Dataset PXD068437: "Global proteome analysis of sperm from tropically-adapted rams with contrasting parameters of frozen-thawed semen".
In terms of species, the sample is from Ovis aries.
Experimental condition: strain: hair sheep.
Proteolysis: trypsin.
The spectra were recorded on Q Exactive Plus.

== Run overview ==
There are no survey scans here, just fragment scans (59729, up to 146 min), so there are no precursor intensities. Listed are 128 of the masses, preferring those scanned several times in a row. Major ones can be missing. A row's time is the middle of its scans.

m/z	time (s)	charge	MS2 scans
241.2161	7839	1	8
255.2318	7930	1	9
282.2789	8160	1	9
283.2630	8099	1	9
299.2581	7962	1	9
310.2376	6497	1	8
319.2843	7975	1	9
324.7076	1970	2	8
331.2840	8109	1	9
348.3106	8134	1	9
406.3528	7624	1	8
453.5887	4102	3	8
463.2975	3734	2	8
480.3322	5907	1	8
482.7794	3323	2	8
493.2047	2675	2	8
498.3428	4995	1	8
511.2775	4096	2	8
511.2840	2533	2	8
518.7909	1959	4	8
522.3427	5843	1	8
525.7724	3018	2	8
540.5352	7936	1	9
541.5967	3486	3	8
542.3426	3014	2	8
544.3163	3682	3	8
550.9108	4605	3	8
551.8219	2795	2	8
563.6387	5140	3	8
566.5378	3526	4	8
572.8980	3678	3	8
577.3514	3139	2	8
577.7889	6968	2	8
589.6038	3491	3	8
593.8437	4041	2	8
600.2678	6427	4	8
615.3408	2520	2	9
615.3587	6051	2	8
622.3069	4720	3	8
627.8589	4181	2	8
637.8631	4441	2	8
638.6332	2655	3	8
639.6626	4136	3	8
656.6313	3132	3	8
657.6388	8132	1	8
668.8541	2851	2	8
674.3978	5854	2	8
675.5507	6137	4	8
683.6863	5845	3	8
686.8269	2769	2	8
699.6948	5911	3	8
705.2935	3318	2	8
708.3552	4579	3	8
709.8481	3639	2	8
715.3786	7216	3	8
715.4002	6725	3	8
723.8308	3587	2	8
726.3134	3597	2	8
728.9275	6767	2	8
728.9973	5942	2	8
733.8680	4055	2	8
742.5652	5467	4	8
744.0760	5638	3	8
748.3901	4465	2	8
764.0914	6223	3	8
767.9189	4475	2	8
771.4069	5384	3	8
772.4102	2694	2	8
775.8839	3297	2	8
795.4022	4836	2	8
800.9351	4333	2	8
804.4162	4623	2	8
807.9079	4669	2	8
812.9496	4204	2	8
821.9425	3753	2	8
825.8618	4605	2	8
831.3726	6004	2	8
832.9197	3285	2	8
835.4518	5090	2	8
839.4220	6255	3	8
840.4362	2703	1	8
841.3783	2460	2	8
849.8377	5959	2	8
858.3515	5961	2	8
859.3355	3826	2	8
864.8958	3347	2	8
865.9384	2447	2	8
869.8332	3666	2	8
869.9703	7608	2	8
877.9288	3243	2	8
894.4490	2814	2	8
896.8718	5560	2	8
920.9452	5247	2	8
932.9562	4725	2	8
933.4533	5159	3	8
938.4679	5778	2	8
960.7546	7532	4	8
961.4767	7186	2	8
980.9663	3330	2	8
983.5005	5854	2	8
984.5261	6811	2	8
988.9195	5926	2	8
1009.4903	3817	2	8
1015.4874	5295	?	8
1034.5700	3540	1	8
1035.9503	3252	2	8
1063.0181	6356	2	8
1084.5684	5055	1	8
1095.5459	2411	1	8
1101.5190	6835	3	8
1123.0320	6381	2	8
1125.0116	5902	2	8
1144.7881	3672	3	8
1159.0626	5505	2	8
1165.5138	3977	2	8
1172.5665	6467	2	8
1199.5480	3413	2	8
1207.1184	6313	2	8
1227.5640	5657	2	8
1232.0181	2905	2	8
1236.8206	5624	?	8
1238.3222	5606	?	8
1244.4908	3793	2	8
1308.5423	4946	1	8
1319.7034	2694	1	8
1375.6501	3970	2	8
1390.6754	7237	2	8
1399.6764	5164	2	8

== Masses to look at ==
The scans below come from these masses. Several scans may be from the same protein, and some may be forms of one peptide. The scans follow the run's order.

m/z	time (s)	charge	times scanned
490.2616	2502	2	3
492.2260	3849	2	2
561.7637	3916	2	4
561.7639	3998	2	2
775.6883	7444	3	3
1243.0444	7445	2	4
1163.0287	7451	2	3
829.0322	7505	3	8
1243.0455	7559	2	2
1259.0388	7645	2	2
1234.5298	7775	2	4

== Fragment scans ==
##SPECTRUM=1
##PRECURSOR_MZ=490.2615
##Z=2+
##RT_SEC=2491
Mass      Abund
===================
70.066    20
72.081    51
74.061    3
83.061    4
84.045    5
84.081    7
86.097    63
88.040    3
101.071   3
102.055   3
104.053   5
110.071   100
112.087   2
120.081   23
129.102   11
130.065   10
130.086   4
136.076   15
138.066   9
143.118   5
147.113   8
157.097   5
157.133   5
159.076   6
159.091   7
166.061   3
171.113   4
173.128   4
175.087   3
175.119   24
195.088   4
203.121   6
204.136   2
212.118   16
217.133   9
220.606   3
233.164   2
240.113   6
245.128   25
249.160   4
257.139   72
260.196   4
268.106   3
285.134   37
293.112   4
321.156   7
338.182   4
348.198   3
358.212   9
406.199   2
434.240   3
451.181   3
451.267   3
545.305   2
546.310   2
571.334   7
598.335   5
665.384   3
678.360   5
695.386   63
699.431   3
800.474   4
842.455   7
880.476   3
Annotated peaks: 175.119 -> y1 +R; 338.182 -> y2 +Y; 451.267 -> y3 +I; 598.335 -> y4 +F; 695.386 -> y5 +P; 348.198 -> y5²⁺; 842.455 -> y6 +F; 285.134 -> b2 +HF; 321.156 -> y2-NH3; 434.240 -> y3-NH3; 678.360 -> y5-NH3; 257.139 -> a2; 217.133 -> int. FP-CO; 245.128 -> int. FP; 358.212 -> int. PFI; 70.066 -> imm. P; 86.097 -> imm. L/I; 110.071 -> imm. H; 112.087 -> imm. R-NH3; 120.081 -> imm. F; 136.076 -> imm. Y
Matches:
1. HFPFIYR, 99%

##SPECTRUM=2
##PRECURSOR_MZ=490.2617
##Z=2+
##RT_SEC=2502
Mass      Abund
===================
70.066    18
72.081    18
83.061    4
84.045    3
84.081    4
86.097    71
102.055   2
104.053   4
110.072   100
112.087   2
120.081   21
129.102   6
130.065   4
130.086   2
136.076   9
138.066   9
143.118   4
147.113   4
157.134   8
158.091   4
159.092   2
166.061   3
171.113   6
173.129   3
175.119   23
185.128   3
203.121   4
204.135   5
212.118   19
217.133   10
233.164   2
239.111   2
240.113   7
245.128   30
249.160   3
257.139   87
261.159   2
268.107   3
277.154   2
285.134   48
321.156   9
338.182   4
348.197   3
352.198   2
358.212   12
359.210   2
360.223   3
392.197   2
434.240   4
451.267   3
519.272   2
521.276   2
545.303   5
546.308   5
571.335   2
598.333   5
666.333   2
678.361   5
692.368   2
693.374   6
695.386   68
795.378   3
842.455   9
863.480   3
The same precursor as scan 1 and at about the same time. Recurring here: scan 1's b2, y1, y2, y3, y4, y5, y5²⁺ and y6.
Annotated peaks: 175.119 -> y1 +R; 338.182 -> y2 +Y; 451.267 -> y3 +I; 598.333 -> y4 +F; 695.386 -> y5 +P; 348.197 -> y5²⁺; 842.455 -> y6 +F; 285.134 -> b2 +HF; 158.091 -> y1-NH3; 321.156 -> y2-NH3; 434.240 -> y3-NH3; 678.361 -> y5-NH3; 257.139 -> a2; 217.133 -> int. FP-CO; 233.164 -> int. FI-CO; 245.128 -> int. FP; 249.160 -> int. IY-CO; 261.159 -> int. FI; 277.154 -> int. IY; 358.212 -> int. PFI; 392.197 -> int. FPF; 521.276 -> int. PFIY; 70.066 -> imm. P; 86.097 -> imm. L/I; 110.072 -> imm. H; 112.087 -> imm. R-NH3; 120.081 -> imm. F; 136.076 -> imm. Y
Matches:
1. HFPFIYR, 99%

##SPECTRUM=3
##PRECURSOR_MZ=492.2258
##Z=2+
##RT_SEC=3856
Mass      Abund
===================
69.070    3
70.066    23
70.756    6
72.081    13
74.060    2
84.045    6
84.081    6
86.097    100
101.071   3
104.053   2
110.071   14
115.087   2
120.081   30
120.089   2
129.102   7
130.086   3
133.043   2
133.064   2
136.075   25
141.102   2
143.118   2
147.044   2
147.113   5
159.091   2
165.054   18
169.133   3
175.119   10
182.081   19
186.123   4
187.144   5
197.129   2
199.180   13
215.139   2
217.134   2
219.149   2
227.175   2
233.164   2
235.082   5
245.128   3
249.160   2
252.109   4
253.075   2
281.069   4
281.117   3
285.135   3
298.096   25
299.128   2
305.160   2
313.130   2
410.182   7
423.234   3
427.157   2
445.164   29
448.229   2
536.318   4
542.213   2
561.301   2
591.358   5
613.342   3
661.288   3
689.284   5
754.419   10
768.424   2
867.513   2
Annotated peaks: 182.081 -> y1 +Y; 298.096 -> b2 +C[Carbamidomethyl]H; 445.164 -> b3 +F; 542.213 -> b4 +P; 689.284 -> b5 +F; 427.157 -> b3-H2O; 133.043 -> a1; 661.288 -> a5; 217.134 -> int. FP-CO; 245.128 -> int. FP; 285.135 -> int. HF; 70.066 -> imm. P; 86.097 -> imm. L/I; 110.071 -> imm. H; 120.081 -> imm. F; 136.075 -> imm. Y
Matches:
1. C[Carbamidomethyl]HFPFIY, 90%

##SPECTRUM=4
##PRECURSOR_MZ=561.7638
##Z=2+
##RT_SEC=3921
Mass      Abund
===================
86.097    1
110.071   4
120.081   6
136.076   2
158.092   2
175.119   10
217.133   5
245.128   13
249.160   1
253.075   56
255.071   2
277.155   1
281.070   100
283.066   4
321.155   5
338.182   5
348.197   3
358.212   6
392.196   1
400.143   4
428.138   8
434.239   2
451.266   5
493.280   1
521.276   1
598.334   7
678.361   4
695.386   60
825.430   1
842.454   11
Relative to scan 2, the neutral mass is about 143.00 Da heavier. Shared peaks include that scan's y1, y2, y3, y4, y5, y5²⁺ and y6. Shifted by that mass: scan 2's b2 to 428.138 (b3 here).
Annotated peaks: 175.119 -> y1 +R; 338.182 -> y2 +Y; 451.266 -> y3 +I; 598.334 -> y4 +F; 695.386 -> y5 +P; 348.197 -> y5²⁺; 842.454 -> y6 +F; 281.070 -> b2 +C[Pyro-carbamidomethyl]H; 428.138 -> b3 +F; 158.092 -> y1-NH3; 321.155 -> y2-NH3; 434.239 -> y3-NH3; 678.361 -> y5-NH3; 825.430 -> y6-NH3; 253.075 -> a2; 400.143 -> a3; 217.133 -> int. FP-CO; 245.128 -> int. FP; 249.160 -> int. IY-CO; 277.155 -> int. IY; 358.212 -> int. PFI; 392.196 -> int. FPF; 521.276 -> int. PFIY; 86.097 -> imm. L/I; 110.071 -> imm. H; 120.081 -> imm. F; 136.076 -> imm. Y
Matches:
1. C[Pyro-carbamidomethyl]HFPFIYR, 75%
2. something unlisted, 25%

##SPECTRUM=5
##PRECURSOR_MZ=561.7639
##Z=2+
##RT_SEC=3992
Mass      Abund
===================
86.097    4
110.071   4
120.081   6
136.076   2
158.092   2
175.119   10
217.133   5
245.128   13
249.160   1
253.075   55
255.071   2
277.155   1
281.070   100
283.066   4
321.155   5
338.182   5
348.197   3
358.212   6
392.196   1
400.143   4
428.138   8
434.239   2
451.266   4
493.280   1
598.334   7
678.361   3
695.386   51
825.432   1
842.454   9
Compared with scan 2, this peptide measures about 143.00 Da heavier. Recurring here: scan 2's y1, y2, y3, y4, y5, y5²⁺ and y6. Moved by the same mass: scan 2's b2 to 428.138 (b3 here).
Annotated peaks: 175.119 -> y1 +R; 338.182 -> y2 +Y; 451.266 -> y3 +I; 598.334 -> y4 +F; 695.386 -> y5 +P; 348.197 -> y5²⁺; 842.454 -> y6 +F; 281.070 -> b2 +C[Pyro-carbamidomethyl]H; 428.138 -> b3 +F; 158.092 -> y1-NH3; 321.155 -> y2-NH3; 434.239 -> y3-NH3; 678.361 -> y5-NH3; 825.432 -> y6-NH3; 253.075 -> a2; 400.143 -> a3; 217.133 -> int. FP-CO; 245.128 -> int. FP; 249.160 -> int. IY-CO; 277.155 -> int. IY; 358.212 -> int. PFI; 392.196 -> int. FPF; 86.097 -> imm. L/I; 110.071 -> imm. H; 120.081 -> imm. F; 136.076 -> imm. Y
Matches:
1. C[Pyro-carbamidomethyl]HFPFIYR, 75%
2. something unlisted, 25%

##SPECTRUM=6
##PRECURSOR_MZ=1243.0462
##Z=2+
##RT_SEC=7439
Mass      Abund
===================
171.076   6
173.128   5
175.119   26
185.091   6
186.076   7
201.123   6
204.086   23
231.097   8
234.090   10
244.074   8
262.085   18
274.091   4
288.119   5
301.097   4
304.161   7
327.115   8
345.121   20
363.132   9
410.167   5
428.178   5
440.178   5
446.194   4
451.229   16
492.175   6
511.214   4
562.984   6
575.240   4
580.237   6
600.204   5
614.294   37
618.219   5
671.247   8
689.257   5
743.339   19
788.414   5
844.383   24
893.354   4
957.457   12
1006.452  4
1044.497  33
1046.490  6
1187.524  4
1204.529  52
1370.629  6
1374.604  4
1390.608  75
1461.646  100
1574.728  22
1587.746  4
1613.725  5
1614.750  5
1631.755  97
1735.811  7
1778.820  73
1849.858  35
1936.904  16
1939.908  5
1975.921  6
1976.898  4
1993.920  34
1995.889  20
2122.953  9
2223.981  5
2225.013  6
Annotated peaks: 175.119 -> y1 +R; 304.161 -> y2 +E; 451.229 -> y3 +F; 614.294 -> y4 +Y; 743.339 -> y5 +E; 844.383 -> y6 +T; 1044.497 -> y8 +SL; 1204.529 -> y9 +C[Carbamidomethyl]; 1390.608 -> y10 +W; 1461.646 -> y11 +A; 1574.728 -> y12 +L; 1631.755 -> y13 +G; 1778.820 -> y14 +F; 1849.858 -> y15 +A; 1936.904 -> y16 +S; 1993.920 -> y17 +G; 2122.953 -> y18 +E; 2223.981 -> y19 +T; 262.085 -> b2 +C[Carbamidomethyl]T; 363.132 -> b3 +T; 492.175 -> b4 +E; 1976.898 -> y17-NH3; 244.074 -> b2-H2O; 345.121 -> b3-H2O; 618.219 -> b6-H2O; 689.257 -> b7-H2O; 234.090 -> a2; 173.128 -> int. SL-CO; 201.123 -> int. SL; 231.097 -> int. TE; 288.119 -> int. TEG; 440.178 -> int. EYF
Matches:
1. C[Carbamidomethyl]TTEGSAFGLAWC[Carbamidomethyl]SLTEYFER, 99%

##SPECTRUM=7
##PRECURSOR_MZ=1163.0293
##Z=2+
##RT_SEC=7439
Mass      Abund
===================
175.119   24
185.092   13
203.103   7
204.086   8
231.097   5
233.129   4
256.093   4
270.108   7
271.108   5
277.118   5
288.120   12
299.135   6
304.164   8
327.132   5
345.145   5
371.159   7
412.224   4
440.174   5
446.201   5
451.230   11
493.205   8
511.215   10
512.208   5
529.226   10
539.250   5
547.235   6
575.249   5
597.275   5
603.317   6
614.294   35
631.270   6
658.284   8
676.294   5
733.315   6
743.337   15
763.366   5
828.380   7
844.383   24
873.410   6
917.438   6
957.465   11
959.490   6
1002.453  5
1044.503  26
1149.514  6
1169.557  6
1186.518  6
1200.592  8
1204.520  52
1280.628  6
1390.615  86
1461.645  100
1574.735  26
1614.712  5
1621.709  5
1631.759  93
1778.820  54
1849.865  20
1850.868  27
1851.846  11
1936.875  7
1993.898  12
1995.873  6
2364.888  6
Relative to scan 6, the neutral mass is about 160.03 Da lighter. Shared peaks include that scan's y10, y11, y12, y13, y14, y15, y16 and y17. Shifted by that mass: scan 6's b3 to 203.103 (b2 here).
Annotated peaks: 175.119 -> y1 +R; 304.164 -> y2 +E; 451.230 -> y3 +F; 614.294 -> y4 +Y; 743.337 -> y5 +E; 844.383 -> y6 +T; 957.465 -> y7 +L; 1044.503 -> y8 +S; 1204.520 -> y9 +C[Carbamidomethyl]; 1390.615 -> y10 +W; 1461.645 -> y11 +A; 1574.735 -> y12 +L; 1631.759 -> y13 +G; 1778.820 -> y14 +F; 1849.865 -> y15 +A; 1936.875 -> y16 +S; 1993.898 -> y17 +G; 203.103 -> b2 +TT; 547.235 -> b6; 597.275 -> y4-NH3; 1186.518 -> y9-H2O; 1614.712 -> y13-NH3; 185.092 -> b2-H2O; 371.159 -> b4-H2O; 529.226 -> b6-H2O; 676.294 -> b7-H2O; 733.315 -> b8-H2O; 917.438 -> b10-H2O; 231.097 -> int. TE; 270.108 -> int. TEG-H2O; 277.118 -> int. FE; 288.120 -> int. TEG; 1850.868 -> y15 iso1
Matches:
1. TTEGSAFGLAWC[Carbamidomethyl]SLTEYFER, 99%

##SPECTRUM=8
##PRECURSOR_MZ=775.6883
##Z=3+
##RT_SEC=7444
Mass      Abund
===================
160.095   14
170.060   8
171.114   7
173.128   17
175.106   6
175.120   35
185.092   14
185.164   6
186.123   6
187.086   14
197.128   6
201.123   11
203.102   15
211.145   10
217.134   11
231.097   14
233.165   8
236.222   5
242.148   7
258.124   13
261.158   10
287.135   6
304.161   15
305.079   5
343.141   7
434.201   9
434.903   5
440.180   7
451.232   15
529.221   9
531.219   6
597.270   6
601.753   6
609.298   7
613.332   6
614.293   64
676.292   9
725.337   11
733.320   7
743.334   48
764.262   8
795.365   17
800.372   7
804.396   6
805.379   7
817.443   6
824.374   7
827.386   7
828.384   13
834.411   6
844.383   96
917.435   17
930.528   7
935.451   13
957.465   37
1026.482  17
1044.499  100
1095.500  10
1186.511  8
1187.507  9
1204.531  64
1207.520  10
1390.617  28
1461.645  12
The same neutral mass as scan 7, at another charge and at about the same time. Recurring here: scan 7's y4, y5, y6, y7, y8, y9, y10 and y11.
Annotated peaks: 175.120 -> y1 +R; 304.161 -> y2 +E; 451.232 -> y3 +F; 614.293 -> y4 +Y; 743.334 -> y5 +E; 844.383 -> y6 +T; 957.465 -> y7 +L; 1044.499 -> y8 +S; 1204.531 -> y9 +C[Carbamidomethyl]; 1390.617 -> y10 +W; 1461.645 -> y11 +A; 203.102 -> b2 +TT; 935.451 -> b10; 287.135 -> y2-NH3; 434.201 -> y3-NH3; 597.270 -> y4-NH3; 1026.482 -> y8-H2O; 1186.511 -> y9-H2O; 1187.507 -> y9-NH3; 185.092 -> b2-H2O; 529.221 -> b6-H2O; 676.292 -> b7-H2O; 733.320 -> b8-H2O; 917.435 -> b10-H2O; 175.106 -> a2; 171.114 -> int. GL; 173.128 -> int. SL-CO; 201.123 -> int. SL; 231.097 -> int. TE; 242.148 -> int. GLA; 258.124 -> int. AW; 440.180 -> int. EYF
Matches:
1. TTEGSAFGLAWC[Carbamidomethyl]SLTEYFER, 99%

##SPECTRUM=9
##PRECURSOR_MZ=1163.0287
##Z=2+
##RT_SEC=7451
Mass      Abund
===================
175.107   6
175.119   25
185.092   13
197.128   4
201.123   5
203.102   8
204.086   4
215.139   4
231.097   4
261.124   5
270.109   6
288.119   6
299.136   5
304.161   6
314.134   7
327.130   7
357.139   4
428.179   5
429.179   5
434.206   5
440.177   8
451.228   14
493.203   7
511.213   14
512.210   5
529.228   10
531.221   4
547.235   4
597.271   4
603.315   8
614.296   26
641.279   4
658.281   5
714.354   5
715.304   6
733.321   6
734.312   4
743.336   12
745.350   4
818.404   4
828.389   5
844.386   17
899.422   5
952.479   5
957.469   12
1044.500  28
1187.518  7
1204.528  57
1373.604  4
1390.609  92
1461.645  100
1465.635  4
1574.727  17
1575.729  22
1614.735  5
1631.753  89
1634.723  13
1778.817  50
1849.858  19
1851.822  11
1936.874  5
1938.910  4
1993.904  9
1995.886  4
The same neutral mass as scan 8, at another charge and at about the same time. Shared peaks include scan 8's y4, y5, y6, y7, y8, y9, y10 and y11.
Annotated peaks: 175.119 -> y1 +R; 304.161 -> y2 +E; 451.228 -> y3 +F; 614.296 -> y4 +Y; 743.336 -> y5 +E; 844.386 -> y6 +T; 957.469 -> y7 +L; 1044.500 -> y8 +S; 1204.528 -> y9 +C[Carbamidomethyl]; 1390.609 -> y10 +W; 1461.645 -> y11 +A; 1574.727 -> y12 +L; 1631.753 -> y13 +G; 1778.817 -> y14 +F; 1849.858 -> y15 +A; 1936.874 -> y16 +S; 1993.904 -> y17 +G; 203.102 -> b2 +TT; 547.235 -> b6; 434.206 -> y3-NH3; 597.271 -> y4-NH3; 1614.735 -> y13-NH3; 185.092 -> b2-H2O; 314.134 -> b3-H2O; 529.228 -> b6-H2O; 733.321 -> b8-H2O; 175.107 -> a2; 197.128 -> int. LT-H2O; 201.123 -> int. SL; 215.139 -> int. LT; 231.097 -> int. TE; 270.109 -> int. TEG-H2O; 288.119 -> int. TEG; 1575.729 -> y12 iso1
Matches:
1. TTEGSAFGLAWC[Carbamidomethyl]SLTEYFER, 99%

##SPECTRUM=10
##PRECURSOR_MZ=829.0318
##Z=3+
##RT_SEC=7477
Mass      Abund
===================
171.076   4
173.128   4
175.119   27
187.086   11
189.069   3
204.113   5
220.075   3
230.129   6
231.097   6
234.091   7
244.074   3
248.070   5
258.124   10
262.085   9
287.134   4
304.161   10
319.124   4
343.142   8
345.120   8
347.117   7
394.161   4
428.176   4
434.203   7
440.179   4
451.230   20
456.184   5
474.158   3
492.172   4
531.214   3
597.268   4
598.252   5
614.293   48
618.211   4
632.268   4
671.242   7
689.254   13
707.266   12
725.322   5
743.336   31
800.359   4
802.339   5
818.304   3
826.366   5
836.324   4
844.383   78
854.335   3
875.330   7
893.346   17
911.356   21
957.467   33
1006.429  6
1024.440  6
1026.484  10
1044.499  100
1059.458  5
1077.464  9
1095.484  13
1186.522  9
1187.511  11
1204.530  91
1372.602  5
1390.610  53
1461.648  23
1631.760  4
The same neutral mass as scan 6, at another charge. Shared peaks include scan 6's y4, y5, y6, y8, y9, y10, y11 and y13.
Annotated peaks: 175.119 -> y1 +R; 304.161 -> y2 +E; 451.230 -> y3 +F; 614.293 -> y4 +Y; 743.336 -> y5 +E; 844.383 -> y6 +T; 957.467 -> y7 +L; 1044.499 -> y8 +S; 1204.530 -> y9 +C[Carbamidomethyl]; 1390.610 -> y10 +W; 1461.648 -> y11 +A; 1631.760 -> y13 +GL; 262.085 -> b2 +C[Carbamidomethyl]T; 492.172 -> b4 +TE; 707.266 -> b7 +GSA; 854.335 -> b8 +F; 911.356 -> b9 +G; 1024.440 -> b10 +L; 1095.484 -> b11 +A; 287.134 -> y2-NH3; 434.203 -> y3-NH3; 597.268 -> y4-NH3; 725.322 -> y5-H2O; 826.366 -> y6-H2O; 1026.484 -> y8-H2O; 1186.522 -> y9-H2O; 1187.511 -> y9-NH3; 1372.602 -> y10-H2O; 244.074 -> b2-H2O; 345.120 -> b3-H2O; 689.254 -> b7-H2O; 836.324 -> b8-H2O; 893.346 -> b9-H2O; 1006.429 -> b10-H2O; 1077.464 -> b11-H2O; 234.091 -> a2; 220.075 -> int. C[Carbamidomethyl]S-CO; 230.129 -> int. AW-CO; 231.097 -> int. TE; 248.070 -> int. C[Carbamidomethyl]S; 258.124 -> int. AW; 319.124 -> int. WC[Carbamidomethyl]-CO; 347.117 -> int. WC[Carbamidomethyl]; 394.161 -> int. TEY; 440.179 -> int. EYF
Matches:
1. C[Carbamidomethyl]TTEGSAFGLAWC[Carbamidomethyl]SLTEYFER, 99%

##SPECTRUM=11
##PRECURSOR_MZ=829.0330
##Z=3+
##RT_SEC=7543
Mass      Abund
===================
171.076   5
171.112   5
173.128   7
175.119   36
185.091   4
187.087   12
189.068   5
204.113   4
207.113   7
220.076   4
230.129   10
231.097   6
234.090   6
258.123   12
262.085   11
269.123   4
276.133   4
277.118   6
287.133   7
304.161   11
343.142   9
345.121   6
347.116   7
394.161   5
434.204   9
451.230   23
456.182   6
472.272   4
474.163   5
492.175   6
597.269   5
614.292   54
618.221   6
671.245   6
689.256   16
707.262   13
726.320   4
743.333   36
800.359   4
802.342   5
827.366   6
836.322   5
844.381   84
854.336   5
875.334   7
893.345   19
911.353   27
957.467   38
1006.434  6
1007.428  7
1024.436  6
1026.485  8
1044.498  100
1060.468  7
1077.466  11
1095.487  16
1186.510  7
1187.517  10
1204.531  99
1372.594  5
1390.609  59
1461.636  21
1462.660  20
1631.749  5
The same neutral mass as scan 6, at another charge, but 2 min later. The peaks in common include scan 6's y4, y5, y6, y8, y9, y10, y11 and y13.
Annotated peaks: 175.119 -> y1 +R; 304.161 -> y2 +E; 451.230 -> y3 +F; 614.292 -> y4 +Y; 743.333 -> y5 +E; 844.381 -> y6 +T; 957.467 -> y7 +L; 1044.498 -> y8 +S; 1204.531 -> y9 +C[Carbamidomethyl]; 1390.609 -> y10 +W; 1461.636 -> y11 +A; 1631.749 -> y13 +GL; 262.085 -> b2 +C[Carbamidomethyl]T; 492.175 -> b4 +TE; 707.262 -> b7 +GSA; 854.336 -> b8 +F; 911.353 -> b9 +G; 1024.436 -> b10 +L; 1095.487 -> b11 +A; 287.133 -> y2-NH3; 434.204 -> y3-NH3; 597.269 -> y4-NH3; 827.366 -> y6-NH3; 1026.485 -> y8-H2O; 1186.510 -> y9-H2O; 1372.594 -> y10-H2O; 345.121 -> b3-H2O; 474.163 -> b4-H2O; 618.221 -> b6-H2O; 689.256 -> b7-H2O; 836.322 -> b8-H2O; 893.345 -> b9-H2O; 1006.434 -> b10-H2O; 1077.466 -> b11-H2O; 234.090 -> a2; 171.112 -> int. GL; 230.129 -> int. AW-CO; 231.097 -> int. TE; 258.123 -> int. AW; 276.133 -> int. AFG; 277.118 -> int. FE; 347.116 -> int. WC[Carbamidomethyl]; 394.161 -> int. TEY; 1187.517 -> y9-H2O iso1
Matches:
1. C[Carbamidomethyl]TTEGSAFGLAWC[Carbamidomethyl]SLTEYFER, 99%

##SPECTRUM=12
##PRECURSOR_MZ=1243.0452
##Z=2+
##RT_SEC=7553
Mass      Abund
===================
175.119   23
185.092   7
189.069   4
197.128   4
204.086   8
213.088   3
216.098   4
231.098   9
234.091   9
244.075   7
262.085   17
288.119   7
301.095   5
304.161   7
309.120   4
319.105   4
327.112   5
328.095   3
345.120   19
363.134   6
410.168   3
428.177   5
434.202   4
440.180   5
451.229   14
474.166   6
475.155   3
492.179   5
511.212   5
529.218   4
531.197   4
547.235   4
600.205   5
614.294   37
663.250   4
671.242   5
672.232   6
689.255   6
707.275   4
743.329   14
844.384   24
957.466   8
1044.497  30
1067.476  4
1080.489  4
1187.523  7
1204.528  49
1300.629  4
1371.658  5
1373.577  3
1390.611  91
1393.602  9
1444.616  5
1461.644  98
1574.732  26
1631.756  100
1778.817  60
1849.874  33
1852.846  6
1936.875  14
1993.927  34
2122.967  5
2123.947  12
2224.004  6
The same neutral mass as scan 11, in a different charge state and at about the same time. Recurring here: scan 11's y5, y6, y7, y8, y9, y10, y11 and y13.
Annotated peaks: 175.119 -> y1 +R; 304.161 -> y2 +E; 451.229 -> y3 +F; 614.294 -> y4 +Y; 743.329 -> y5 +E; 844.384 -> y6 +T; 957.466 -> y7 +L; 1044.497 -> y8 +S; 1204.528 -> y9 +C[Carbamidomethyl]; 1390.611 -> y10 +W; 1461.644 -> y11 +A; 1574.732 -> y12 +L; 1631.756 -> y13 +G; 1778.817 -> y14 +F; 1849.874 -> y15 +A; 1936.875 -> y16 +S; 1993.927 -> y17 +G; 2122.967 -> y18 +E; 2224.004 -> y19 +T; 262.085 -> b2 +C[Carbamidomethyl]T; 363.134 -> b3 +T; 492.179 -> b4 +E; 707.275 -> b7 +GSA; 434.202 -> y3-NH3; 1187.523 -> y9-NH3; 1373.577 -> y10-NH3; 1444.616 -> y11-NH3; 244.075 -> b2-H2O; 345.120 -> b3-H2O; 474.166 -> b4-H2O; 531.197 -> b5-H2O; 689.255 -> b7-H2O; 234.091 -> a2; 213.088 -> int. TE-H2O; 216.098 -> int. GSA; 231.098 -> int. TE; 288.119 -> int. TEG; 440.180 -> int. EYF; 547.235 -> int. WC[Carbamidomethyl]SL
Matches:
1. C[Carbamidomethyl]TTEGSAFGLAWC[Carbamidomethyl]SLTEYFER, 99%

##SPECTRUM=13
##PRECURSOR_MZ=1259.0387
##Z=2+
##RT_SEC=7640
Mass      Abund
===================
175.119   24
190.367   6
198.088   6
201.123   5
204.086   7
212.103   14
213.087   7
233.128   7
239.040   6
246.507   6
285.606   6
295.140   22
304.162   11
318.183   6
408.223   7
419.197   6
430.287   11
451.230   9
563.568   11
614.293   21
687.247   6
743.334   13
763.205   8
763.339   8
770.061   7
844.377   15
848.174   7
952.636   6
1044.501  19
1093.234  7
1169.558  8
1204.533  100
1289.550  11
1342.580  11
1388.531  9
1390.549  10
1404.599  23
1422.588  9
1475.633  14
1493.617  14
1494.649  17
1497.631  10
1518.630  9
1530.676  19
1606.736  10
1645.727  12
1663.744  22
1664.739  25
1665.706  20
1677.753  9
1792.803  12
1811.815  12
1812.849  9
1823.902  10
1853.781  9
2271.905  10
Relative to scan 6, this peptide measures about 31.99 Da heavier. Shared peaks include scan 6's y1, y2, y3, y4, y5, y6, y8 and y9. Moved by the same mass: that scan's y10 to 1422.588, y12 to 1606.736, y13 to 1663.744.
Annotated peaks: 175.119 -> y1 +R; 304.162 -> y2 +E; 451.230 -> y3 +F; 614.293 -> y4 +Y; 743.334 -> y5 +E; 844.377 -> y6 +T; 1044.501 -> y8 +SL; 1204.533 -> y9 +C[Carbamidomethyl]; 1422.588 -> y10 +W[Dioxidation]; 1606.736 -> y12 +LA; 1663.744 -> y13 +G; 1404.599 -> y10-H2O; 1475.633 -> y11-H2O; 1645.727 -> y13-H2O; 1792.803 -> y14-H2O; 201.123 -> int. SL; 318.183 -> int. FGL; 1664.739 -> y13 iso1
Matches:
1. C[Carbamidomethyl]TTEGSAFGLAW[Dioxidation]C[Carbamidomethyl]SLTEYFER, 90%

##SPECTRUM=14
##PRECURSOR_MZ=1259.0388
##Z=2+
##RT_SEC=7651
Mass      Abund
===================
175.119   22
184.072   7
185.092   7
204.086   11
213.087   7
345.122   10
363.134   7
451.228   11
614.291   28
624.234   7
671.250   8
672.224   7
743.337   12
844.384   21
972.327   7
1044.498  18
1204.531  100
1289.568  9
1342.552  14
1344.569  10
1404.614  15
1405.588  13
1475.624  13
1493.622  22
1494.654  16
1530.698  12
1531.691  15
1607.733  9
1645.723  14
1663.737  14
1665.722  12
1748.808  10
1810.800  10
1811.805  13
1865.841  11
The same precursor as scan 13 and at about the same time. The peaks in common include scan 13's y1, y3, y4, y5, y6, y8, y9 and y13.
Annotated peaks: 175.119 -> y1 +R; 451.228 -> y3 +FE; 614.291 -> y4 +Y; 743.337 -> y5 +E; 844.384 -> y6 +T; 1044.498 -> y8 +SL; 1204.531 -> y9 +C[Carbamidomethyl]; 1493.622 -> y11 +AW[Dioxidation]; 1663.737 -> y13 +GL; 1810.800 -> y14 +F; 363.134 -> b3 +C[Carbamidomethyl]TT; 1405.588 -> y10-NH3; 1475.624 -> y11-H2O; 1645.723 -> y13-H2O; 345.122 -> b3-H2O; 1811.805 -> y14 iso1
Matches:
1. C[Carbamidomethyl]TTEGSAFGLAW[Dioxidation]C[Carbamidomethyl]SLTEYFER, 90%

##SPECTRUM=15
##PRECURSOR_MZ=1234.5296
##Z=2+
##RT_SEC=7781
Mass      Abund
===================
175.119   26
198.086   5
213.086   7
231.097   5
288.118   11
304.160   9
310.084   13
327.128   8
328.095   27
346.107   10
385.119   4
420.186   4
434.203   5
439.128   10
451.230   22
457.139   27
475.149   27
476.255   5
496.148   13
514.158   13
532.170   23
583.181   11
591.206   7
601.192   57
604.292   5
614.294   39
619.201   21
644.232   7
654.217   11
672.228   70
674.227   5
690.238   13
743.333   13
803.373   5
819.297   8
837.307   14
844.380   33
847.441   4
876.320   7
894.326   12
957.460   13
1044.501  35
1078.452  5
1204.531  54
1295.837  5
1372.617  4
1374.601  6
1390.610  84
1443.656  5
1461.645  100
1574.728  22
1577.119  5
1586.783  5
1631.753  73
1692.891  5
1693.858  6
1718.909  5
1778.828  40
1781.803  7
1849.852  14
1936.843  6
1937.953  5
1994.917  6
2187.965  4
Against scan 10, this peptide measures about 17.03 Da lighter. Shared peaks include scan 10's y5, y6, y7, y8, y9, y10, y11 and y13. Shifted by that mass: that scan's b4 to 475.149, b7 to 690.238, b8 to 837.307, b9 to 894.326, b11 to 1078.452.
Annotated peaks: 175.119 -> y1 +R; 304.160 -> y2 +E; 451.230 -> y3 +F; 614.294 -> y4 +Y; 743.333 -> y5 +E; 844.380 -> y6 +T; 957.460 -> y7 +L; 1044.501 -> y8 +S; 1204.531 -> y9 +C[Carbamidomethyl]; 1390.610 -> y10 +W; 1461.645 -> y11 +A; 1574.728 -> y12 +L; 1631.753 -> y13 +G; 1778.828 -> y14 +F; 1849.852 -> y15 +A; 346.107 -> b3 +C[Pyro-carbamidomethyl]TT; 475.149 -> b4 +E; 532.170 -> b5 +G; 619.201 -> b6 +S; 690.238 -> b7 +A; 837.307 -> b8 +F; 894.326 -> b9 +G; 1078.452 -> b11 +LA; 434.203 -> y3-NH3; 328.095 -> b3-H2O; 457.139 -> b4-H2O; 514.158 -> b5-H2O; 601.192 -> b6-H2O; 672.228 -> b7-H2O; 819.297 -> b8-H2O; 876.320 -> b9-H2O; 591.206 -> a6; 213.086 -> int. TE-H2O; 231.097 -> int. TE; 288.118 -> int. TEG
Matches:
1. C[Pyro-carbamidomethyl]TTEGSAFGLAWC[Carbamidomethyl]SLTEYFER, 70%
2. something unlisted, 30%

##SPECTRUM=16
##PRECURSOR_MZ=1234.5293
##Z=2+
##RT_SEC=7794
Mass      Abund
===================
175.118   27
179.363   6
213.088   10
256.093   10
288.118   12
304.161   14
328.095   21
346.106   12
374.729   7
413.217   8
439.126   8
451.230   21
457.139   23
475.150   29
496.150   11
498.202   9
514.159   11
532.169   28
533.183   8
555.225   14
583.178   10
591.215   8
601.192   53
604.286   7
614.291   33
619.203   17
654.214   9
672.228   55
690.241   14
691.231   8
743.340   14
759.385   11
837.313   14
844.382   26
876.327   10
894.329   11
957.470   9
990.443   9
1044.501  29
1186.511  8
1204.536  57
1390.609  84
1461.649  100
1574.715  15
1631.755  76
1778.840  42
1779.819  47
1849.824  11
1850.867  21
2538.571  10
Compared with scan 10, the neutral mass is about 17.03 Da lighter. The peaks in common include scan 10's y5, y6, y7, y8, y9, y10, y11 and y13. Shifted by that mass: scan 10's b4 to 475.150, b7 to 690.241, b8 to 837.313, b9 to 894.329.
Annotated peaks: 175.118 -> y1 +R; 304.161 -> y2 +E; 451.230 -> y3 +F; 614.291 -> y4 +Y; 743.340 -> y5 +E; 844.382 -> y6 +T; 957.470 -> y7 +L; 1044.501 -> y8 +S; 1204.536 -> y9 +C[Carbamidomethyl]; 1390.609 -> y10 +W; 1461.649 -> y11 +A; 1574.715 -> y12 +L; 1631.755 -> y13 +G; 1778.840 -> y14 +F; 346.106 -> b3 +C[Pyro-carbamidomethyl]TT; 475.150 -> b4 +E; 532.169 -> b5 +G; 619.203 -> b6 +S; 690.241 -> b7 +A; 837.313 -> b8 +F; 894.329 -> b9 +G; 1186.511 -> y9-H2O; 328.095 -> b3-H2O; 457.139 -> b4-H2O; 514.159 -> b5-H2O; 601.192 -> b6-H2O; 672.228 -> b7-H2O; 876.327 -> b9-H2O; 288.118 -> int. TEG
Matches:
1. C[Pyro-carbamidomethyl]TTEGSAFGLAWC[Carbamidomethyl]SLTEYFER, 70%
2. something unlisted, 30%

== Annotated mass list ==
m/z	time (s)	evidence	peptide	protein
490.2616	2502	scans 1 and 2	HFPFIYR	BSP5
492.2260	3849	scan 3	C[Carbamidomethyl]HFPFIY	BSP5
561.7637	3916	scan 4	C[Pyro-carbamidomethyl]HFPFIYR (uncertain)	BSP5, if the peptide is right
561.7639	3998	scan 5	C[Pyro-carbamidomethyl]HFPFIYR (uncertain)	BSP5, if the peptide is right
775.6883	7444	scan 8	TTEGSAFGLAWC[Carbamidomethyl]SLTEYFER	BSP5
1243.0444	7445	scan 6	C[Carbamidomethyl]TTEGSAFGLAWC[Carbamidomethyl]SLTEYFER	BSP5
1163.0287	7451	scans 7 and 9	TTEGSAFGLAWC[Carbamidomethyl]SLTEYFER	BSP5
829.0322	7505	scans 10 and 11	C[Carbamidomethyl]TTEGSAFGLAWC[Carbamidomethyl]SLTEYFER	BSP5
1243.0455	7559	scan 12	C[Carbamidomethyl]TTEGSAFGLAWC[Carbamidomethyl]SLTEYFER	BSP5
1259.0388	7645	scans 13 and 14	C[Carbamidomethyl]TTEGSAFGLAW[Dioxidation]C[Carbamidomethyl]SLTEYFER	BSP5
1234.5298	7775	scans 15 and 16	C[Pyro-carbamidomethyl]TTEGSAFGLAWC[Carbamidomethyl]SLTEYFER (uncertain)	BSP5, if the peptide is right

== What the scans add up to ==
- Scans 1, 2, 3, 6, 7, 8, 9, 10, 11, 12, 13 and 14: 4 peptides of Binder of sperm 5 (BSP5, A0AC11CGR6). These scans cover residues 108-115 and 122-142 of its 152 residues. Scans 4, 5, 15 and 16 may belong here too.